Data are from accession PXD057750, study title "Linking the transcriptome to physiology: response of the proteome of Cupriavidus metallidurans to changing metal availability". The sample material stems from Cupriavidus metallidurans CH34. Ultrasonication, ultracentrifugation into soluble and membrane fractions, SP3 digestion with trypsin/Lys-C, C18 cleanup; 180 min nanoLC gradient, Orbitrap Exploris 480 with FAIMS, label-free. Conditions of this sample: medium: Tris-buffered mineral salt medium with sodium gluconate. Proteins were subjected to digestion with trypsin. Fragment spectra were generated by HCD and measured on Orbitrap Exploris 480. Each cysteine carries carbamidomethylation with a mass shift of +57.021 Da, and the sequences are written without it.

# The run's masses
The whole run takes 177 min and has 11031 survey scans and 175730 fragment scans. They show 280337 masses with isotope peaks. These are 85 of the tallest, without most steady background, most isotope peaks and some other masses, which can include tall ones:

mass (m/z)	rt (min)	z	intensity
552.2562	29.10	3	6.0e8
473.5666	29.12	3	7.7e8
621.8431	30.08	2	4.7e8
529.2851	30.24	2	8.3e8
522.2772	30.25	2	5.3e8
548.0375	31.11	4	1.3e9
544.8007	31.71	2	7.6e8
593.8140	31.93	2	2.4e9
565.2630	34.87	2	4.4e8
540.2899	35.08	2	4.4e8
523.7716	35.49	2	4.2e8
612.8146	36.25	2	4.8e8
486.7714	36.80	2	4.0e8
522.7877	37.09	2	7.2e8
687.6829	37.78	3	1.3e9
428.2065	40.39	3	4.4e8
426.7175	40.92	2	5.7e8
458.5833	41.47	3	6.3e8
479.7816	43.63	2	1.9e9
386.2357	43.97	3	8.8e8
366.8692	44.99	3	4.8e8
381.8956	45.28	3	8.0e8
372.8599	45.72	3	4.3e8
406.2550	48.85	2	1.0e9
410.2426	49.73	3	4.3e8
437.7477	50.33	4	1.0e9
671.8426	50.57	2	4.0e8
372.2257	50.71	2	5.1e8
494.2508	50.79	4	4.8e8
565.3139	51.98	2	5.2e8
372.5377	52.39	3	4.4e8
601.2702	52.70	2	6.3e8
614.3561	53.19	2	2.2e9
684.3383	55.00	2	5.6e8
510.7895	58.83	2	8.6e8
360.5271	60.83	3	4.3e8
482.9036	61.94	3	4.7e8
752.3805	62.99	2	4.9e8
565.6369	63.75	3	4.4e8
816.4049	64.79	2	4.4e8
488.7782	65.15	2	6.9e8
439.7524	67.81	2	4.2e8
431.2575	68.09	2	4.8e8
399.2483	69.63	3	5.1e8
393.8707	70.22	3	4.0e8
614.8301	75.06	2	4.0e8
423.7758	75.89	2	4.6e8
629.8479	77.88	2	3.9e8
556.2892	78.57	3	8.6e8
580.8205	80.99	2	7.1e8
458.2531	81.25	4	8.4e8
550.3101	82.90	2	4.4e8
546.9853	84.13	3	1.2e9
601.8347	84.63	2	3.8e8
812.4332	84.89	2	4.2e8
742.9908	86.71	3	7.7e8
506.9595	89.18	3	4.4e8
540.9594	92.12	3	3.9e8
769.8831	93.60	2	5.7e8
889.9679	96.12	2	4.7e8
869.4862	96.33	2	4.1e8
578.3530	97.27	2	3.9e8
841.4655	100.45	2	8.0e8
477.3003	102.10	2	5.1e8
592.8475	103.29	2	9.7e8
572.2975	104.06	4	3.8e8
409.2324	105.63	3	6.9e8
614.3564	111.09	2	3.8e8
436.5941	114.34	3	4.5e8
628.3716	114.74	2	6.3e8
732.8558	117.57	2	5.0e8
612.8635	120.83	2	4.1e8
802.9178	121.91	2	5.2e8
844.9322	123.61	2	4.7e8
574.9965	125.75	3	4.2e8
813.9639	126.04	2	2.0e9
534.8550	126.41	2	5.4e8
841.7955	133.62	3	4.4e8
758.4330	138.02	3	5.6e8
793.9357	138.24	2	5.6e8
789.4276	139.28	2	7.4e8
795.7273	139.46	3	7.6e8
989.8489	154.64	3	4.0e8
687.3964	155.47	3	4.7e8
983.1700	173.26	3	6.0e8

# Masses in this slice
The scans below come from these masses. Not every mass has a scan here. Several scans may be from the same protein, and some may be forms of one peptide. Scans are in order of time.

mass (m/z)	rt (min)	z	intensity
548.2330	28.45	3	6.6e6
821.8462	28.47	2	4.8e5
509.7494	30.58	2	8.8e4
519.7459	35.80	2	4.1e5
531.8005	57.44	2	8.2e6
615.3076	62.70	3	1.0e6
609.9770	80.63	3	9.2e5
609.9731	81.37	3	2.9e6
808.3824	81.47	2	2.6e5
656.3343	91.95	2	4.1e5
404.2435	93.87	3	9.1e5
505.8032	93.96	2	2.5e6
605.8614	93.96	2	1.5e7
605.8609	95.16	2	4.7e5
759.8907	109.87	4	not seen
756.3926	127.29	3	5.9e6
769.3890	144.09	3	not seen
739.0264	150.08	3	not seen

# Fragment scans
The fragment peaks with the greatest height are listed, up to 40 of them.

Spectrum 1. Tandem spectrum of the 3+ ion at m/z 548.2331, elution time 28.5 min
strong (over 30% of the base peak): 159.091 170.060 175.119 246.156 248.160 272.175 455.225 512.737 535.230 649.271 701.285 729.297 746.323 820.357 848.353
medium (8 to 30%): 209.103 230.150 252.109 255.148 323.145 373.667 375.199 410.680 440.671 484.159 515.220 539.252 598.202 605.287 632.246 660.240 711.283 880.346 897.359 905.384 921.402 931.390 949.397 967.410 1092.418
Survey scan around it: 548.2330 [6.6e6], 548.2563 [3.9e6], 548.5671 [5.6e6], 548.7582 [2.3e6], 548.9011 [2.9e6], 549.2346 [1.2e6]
ID: WINHACDPNCEAR
Reliability: confident
Alternative assignments: none
Peak assignments: 159.091 imm W; 175.119 y1; 209.103 HA internal; 246.156 y2; 252.109 NH internal; 272.175 a2; 323.145 NHA internal; 373.667 y6^2; 375.199 y3; 440.671 b7-NH3^2; 484.159 HACD internal; 535.230 y4; 605.287 b5-NH3; 632.246 y5-NH3; 649.271 y5; 729.297 y6-NH3; 746.323 y6; 880.346 b7-NH3; 897.359 b7; 1092.418 y9

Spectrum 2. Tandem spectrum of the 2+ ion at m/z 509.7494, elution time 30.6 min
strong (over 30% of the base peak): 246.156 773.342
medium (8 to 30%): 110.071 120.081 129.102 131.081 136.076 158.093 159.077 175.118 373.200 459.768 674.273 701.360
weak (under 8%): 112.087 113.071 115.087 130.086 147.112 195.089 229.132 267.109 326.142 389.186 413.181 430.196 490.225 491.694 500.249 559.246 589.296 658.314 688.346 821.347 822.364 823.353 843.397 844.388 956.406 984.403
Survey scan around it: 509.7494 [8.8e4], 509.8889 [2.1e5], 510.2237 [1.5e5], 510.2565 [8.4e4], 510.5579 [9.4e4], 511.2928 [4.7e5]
ID: no peptide assigned

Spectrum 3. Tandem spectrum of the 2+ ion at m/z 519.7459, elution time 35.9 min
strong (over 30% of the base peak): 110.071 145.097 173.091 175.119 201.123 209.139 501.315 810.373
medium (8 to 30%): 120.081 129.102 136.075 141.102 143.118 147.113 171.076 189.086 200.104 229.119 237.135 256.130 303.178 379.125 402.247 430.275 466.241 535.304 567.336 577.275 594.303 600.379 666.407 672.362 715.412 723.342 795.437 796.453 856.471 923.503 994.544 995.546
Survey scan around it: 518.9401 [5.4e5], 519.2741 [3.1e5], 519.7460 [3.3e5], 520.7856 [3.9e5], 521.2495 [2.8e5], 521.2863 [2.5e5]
ID: DLSEQGFSR
Reliability: probable
Alternative assignments: none
Peak assignments: 120.081 imm F; 175.119 y1; 201.123 a2; 229.119 b2; 466.241 y4; 577.275 y5-NH3; 594.303 y5; 723.342 y6; 810.373 y7
Likely interfering peptide: TATSAQAQEVHAALR [z=3] - 173.091 b2; 430.275 y4; 567.336 y5; 666.407 y6; 923.503 y8; 994.544 y9

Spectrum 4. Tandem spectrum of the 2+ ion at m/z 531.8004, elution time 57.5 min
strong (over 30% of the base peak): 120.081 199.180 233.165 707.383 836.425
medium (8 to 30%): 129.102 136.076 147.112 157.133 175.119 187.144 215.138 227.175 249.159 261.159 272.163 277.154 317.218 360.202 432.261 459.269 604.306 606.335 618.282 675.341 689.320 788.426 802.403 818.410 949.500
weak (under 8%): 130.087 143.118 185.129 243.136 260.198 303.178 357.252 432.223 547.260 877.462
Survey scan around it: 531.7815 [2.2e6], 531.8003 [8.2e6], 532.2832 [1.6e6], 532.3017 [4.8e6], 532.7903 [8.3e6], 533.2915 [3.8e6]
ID: IIETFVANR
Reliability: confident
Alternative assignments: none
Peak assignments: 120.081 imm F; 175.119 y1; 199.180 a2; 215.138 IE-CO internal; 227.175 b2; 243.136 IE internal; 360.202 y3; 432.223 FVAN internal; 459.269 y4; 606.335 y5; 707.383 y6; 818.410 y7-H2O; 836.425 y7

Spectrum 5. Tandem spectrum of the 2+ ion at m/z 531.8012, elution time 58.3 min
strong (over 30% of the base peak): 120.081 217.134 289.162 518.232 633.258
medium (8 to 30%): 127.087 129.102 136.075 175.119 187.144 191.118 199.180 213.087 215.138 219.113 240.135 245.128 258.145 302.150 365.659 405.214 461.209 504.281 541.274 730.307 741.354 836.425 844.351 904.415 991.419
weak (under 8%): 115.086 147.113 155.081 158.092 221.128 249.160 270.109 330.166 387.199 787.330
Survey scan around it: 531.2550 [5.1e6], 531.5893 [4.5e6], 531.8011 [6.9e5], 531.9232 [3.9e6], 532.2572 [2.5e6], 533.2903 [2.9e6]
ID: IIETFVANR
Reliability: probable
Alternative assignments: none
Peak assignments: 120.081 imm F; 158.092 y1-NH3; 175.119 y1; 199.180 a2; 289.162 y2; 836.425 y7
Likely interfering peptide: EKFVPFGGPDGGDGGR [z=3] - 258.145 b2; 405.214 b3; 461.209 y5; 504.281 b4; 518.232 y6; 633.258 y7; 730.307 y8; 787.330 y9; 844.351 y10; 991.419 y11

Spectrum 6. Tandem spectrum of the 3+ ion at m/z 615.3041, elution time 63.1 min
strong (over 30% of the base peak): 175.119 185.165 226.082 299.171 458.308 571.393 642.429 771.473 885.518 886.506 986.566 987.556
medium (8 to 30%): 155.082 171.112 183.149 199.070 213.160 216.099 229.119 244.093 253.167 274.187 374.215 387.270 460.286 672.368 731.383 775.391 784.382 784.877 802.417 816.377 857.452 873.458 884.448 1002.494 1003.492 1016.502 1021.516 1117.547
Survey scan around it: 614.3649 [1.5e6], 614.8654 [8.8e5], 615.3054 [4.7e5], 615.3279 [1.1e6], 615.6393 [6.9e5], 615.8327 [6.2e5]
ID: VIGPSFSAHEM[Oxidation]PDVVSR
Reliability: probable
Alternative assignments: none
Peak assignments: 175.119 y1; 185.165 a2; 213.160 b2; 460.286 y4; 672.368 y6; 784.382 y15-CH4SO^2; 784.877 y15-CH4SO^2 iso1; 816.377 y15^2; 884.448 y8-CH4SO
Likely interfering peptide: ENTNEALALVR [z=2] - 244.093 b2; 274.187 y2; 387.270 y3; 458.308 y4; 571.393 y5; 642.429 y6; 771.473 y7; 885.518 y8; 986.566 y9

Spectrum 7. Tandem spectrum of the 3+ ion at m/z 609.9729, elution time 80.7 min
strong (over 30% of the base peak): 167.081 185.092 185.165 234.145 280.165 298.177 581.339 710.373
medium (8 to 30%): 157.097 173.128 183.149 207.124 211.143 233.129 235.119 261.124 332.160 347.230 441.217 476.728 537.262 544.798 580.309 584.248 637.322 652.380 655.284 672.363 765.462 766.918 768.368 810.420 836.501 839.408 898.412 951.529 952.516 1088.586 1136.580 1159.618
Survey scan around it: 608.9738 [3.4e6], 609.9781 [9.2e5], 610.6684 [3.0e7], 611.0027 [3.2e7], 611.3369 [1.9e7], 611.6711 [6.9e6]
ID: VIGPSFSAHEMPDVVSR
Reliability: possible
Alternative assignments: none
Peak assignments: 185.165 a2; 672.363 y6

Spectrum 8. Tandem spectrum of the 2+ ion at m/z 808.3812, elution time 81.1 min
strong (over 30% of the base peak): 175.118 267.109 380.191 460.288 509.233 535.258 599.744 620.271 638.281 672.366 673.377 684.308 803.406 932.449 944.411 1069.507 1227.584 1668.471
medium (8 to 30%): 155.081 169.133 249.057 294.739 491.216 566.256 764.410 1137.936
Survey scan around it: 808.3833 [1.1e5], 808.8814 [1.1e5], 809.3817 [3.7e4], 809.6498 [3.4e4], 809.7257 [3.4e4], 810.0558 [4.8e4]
Compared with scan 6, this peptide measures about 228.14 Da lighter. The peaks in common include scan 6's y1, y4 and y6.
ID: GPSFSAHEMPDVVSR
Reliability: confident
Alternative assignments: none
Peak assignments: 155.081 b2; 175.118 y1; 267.109 HE internal; 460.288 y4; 535.258 y9^2; 672.366 y6; 684.308 b7; 803.406 y7; 932.449 y8; 1069.507 y9; 1227.584 y11

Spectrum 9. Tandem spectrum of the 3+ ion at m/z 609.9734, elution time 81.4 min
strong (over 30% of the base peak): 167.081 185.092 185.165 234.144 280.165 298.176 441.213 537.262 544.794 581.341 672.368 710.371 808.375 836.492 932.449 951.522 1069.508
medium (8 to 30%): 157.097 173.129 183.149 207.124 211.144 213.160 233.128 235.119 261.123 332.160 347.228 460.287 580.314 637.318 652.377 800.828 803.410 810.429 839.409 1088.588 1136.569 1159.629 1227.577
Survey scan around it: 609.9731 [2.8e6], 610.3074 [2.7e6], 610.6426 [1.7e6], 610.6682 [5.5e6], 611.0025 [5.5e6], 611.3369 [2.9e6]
Relative to scan 6, this peptide measures about 15.99 Da lighter. Recurring here: scan 6's b2, y4 and y6. Moved by the same mass, divided by the ion's charge: that scan's y15^2 to 808.375.
ID: VIGPSFSAHEMPDVVSR
Reliability: probable
Alternative assignments: none
Peak assignments: 185.165 a2; 213.160 b2; 332.160 PSF internal; 460.287 y4; 672.368 y6; 803.410 y7; 808.375 y15^2; 932.449 y8; 1069.508 y9; 1227.577 y11

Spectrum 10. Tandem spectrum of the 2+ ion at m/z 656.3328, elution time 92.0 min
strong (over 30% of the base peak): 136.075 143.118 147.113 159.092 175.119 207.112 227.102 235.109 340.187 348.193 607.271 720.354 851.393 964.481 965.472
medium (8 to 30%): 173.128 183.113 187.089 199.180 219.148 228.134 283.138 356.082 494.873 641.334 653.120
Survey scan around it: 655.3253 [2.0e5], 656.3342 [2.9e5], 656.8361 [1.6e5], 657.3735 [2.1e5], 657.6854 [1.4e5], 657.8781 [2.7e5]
ID: AYLLMLSESER
Reliability: confident
Alternative assignments: none
Peak assignments: 136.075 imm Y; 175.119 y1; 207.112 a2; 235.109 b2; 348.193 b3; 607.271 y5; 720.354 y6; 851.393 y7; 964.481 y8

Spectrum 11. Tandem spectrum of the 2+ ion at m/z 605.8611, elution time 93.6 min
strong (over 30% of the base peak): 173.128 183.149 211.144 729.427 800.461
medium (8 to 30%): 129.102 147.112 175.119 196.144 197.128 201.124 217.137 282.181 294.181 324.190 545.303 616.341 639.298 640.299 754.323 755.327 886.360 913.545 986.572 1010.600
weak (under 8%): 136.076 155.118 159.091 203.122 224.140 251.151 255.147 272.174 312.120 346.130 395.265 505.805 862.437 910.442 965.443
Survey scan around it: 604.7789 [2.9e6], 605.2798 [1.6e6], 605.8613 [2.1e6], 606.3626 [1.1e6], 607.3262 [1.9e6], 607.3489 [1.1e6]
ID: SIPIALAIQER
Reliability: confident
Alternative assignments: none
Peak assignments: 173.128 a2; 175.119 y1; 183.149 IP-CO internal; 201.124 b2; 211.144 IP internal; 282.181 PIA internal; 395.265 IPIA internal; 505.805 y9^2; 545.303 y4; 616.341 y5; 729.427 y6; 800.461 y7; 913.545 y8; 1010.600 y9

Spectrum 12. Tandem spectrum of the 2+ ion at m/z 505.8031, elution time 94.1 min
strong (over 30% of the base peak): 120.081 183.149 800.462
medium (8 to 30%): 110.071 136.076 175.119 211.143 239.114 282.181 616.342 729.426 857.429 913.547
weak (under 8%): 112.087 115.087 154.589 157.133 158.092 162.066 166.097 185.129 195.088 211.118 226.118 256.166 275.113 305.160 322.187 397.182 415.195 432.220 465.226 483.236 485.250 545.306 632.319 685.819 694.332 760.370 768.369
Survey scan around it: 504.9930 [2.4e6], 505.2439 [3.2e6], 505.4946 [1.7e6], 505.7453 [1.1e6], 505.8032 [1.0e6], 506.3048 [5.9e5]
Compared with scan 11, this peptide measures about 200.12 Da lighter. The two peak together, so the shorter may have broken off the longer in the ion source. Recurring here: that scan's y1, y4, y5, y6, y7 and y8.
ID: PIALAIQER
Reliability: confident
Alternative assignments: none
Peak assignments: 112.087 imm R-NH3; 157.133 IA-CO internal; 158.092 y1-NH3; 175.119 y1; 183.149 a2; 185.129 IA internal; 211.143 b2; 256.166 ALA internal; 282.181 b3; 415.195 y3-NH3; 432.220 y3; 545.306 y4; 616.342 y5; 729.426 y6; 800.462 y7; 913.547 y8

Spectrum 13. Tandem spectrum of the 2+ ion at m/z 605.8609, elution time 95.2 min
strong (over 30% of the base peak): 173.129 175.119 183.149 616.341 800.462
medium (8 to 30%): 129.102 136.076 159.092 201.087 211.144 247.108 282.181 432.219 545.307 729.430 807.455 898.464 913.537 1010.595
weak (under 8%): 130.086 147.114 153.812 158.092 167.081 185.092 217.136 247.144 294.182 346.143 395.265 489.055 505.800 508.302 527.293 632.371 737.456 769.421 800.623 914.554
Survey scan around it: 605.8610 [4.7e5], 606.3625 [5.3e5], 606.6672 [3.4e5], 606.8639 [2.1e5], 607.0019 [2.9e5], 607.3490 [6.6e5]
Same precursor as scan 11, but 2 min later. The peaks in common include scan 11's y1, y4, y5, y6, y7, y8, y9 and y9^2.
ID: SIPIALAIQER
Reliability: confident
Alternative assignments: none
Peak assignments: 158.092 y1-NH3; 173.129 a2; 175.119 y1; 183.149 IP-CO internal; 211.144 IP internal; 282.181 PIA internal; 395.265 IPIA internal; 432.219 y3; 505.800 y9^2; 527.293 y4-H2O; 545.307 y4; 616.341 y5; 729.430 y6; 800.462 y7; 913.537 y8; 1010.595 y9

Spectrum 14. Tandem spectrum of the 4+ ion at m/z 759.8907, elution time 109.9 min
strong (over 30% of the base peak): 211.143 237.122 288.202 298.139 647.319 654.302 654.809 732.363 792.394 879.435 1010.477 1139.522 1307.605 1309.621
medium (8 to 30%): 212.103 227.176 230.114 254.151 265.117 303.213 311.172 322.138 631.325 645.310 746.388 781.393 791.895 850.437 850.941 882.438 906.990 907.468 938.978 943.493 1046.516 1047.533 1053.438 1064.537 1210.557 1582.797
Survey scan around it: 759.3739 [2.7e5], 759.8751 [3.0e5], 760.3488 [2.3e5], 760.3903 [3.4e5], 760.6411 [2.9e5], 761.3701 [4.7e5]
ID: no reliable match

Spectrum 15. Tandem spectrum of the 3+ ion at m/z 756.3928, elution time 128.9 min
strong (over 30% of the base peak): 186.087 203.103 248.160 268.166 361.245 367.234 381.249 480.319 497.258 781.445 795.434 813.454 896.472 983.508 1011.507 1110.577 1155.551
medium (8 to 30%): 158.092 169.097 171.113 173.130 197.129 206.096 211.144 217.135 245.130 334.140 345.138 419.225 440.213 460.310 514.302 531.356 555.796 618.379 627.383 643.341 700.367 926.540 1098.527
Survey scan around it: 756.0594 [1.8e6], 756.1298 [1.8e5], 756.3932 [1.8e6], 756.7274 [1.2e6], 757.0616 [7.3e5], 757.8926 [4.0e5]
ID: none found

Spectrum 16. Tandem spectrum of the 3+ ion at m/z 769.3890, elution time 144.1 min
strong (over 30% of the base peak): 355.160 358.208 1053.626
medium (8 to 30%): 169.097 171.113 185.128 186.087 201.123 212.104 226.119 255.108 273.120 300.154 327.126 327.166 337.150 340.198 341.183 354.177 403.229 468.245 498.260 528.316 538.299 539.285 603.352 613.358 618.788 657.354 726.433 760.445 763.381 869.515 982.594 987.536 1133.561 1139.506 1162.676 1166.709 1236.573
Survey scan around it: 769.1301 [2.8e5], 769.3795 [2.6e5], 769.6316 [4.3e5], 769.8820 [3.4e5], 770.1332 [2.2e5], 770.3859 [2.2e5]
ID: IGLLTDIIACPGGDFCSLANAK
Reliability: probable
Alternative assignments: none
Peak assignments: 171.113 b2; 201.123 y2-NH3; 403.229 y4; 603.352 y6; 613.358 b6; 618.788 y12^2; 726.433 b7; 763.381 y7; 1139.506 y11; 1236.573 y12

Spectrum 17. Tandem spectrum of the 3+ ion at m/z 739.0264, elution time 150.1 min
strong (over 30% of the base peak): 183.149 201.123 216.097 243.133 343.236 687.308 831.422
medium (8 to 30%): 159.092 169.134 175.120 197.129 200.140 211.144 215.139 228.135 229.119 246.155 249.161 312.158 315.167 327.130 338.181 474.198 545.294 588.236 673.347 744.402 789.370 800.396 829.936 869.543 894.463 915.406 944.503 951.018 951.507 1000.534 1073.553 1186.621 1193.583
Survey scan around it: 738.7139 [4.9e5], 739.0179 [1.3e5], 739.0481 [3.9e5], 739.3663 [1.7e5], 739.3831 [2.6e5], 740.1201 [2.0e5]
ID: no reliable match

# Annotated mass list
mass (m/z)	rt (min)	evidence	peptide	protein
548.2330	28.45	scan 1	WINHACDPNCEAR	Histone-lysine N-methyltransferase (Q1LHG7)
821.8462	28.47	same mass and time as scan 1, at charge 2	WINHACDPNCEAR	Histone-lysine N-methyltransferase (Q1LHG7)
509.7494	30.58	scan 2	not assigned	-
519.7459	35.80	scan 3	DLSEQGFSR	Transcriptional regulator, IclR family (Q1LCW0)
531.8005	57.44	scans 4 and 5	IIETFVANR	cysI
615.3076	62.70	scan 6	VIGPSFSAHEM[Oxidation]PDVVSR	cysI
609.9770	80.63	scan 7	VIGPSFSAHEMPDVVSR (uncertain)	cysI, if the peptide is right
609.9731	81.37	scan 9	VIGPSFSAHEMPDVVSR	cysI
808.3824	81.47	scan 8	GPSFSAHEMPDVVSR	cysI
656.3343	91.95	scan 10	AYLLMLSESER	Transcriptional regulator, IclR family (Q1LCW0)
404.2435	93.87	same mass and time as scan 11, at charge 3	SIPIALAIQER	cysI
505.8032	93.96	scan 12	PIALAIQER	cysI
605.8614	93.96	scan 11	SIPIALAIQER	cysI
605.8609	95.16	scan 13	SIPIALAIQER	cysI
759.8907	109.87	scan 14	not assigned	-
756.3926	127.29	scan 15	not assigned	-
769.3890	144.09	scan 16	IGLLTDIIACPGGDFCSLANAK	cysI
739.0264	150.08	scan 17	not assigned	-

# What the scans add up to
- Scans 3 and 10: 2 peptides of Transcriptional regulator, IclR family (Rmet_5157, Q1LCW0). These scans cover residues 162-172 and 200-208 of its 270 residues.
- Scans 4, 5, 6, 8, 9, 11, 12, 13 and 16: 6 peptides of Sulfite reductase, beta subunit (Hemoprotein with two 4Fe-4S domains) (cysI, Q1LJI7). These scans cover residues 407-439 and 501-526 of its 560 residues. Scan 7 may belong here too.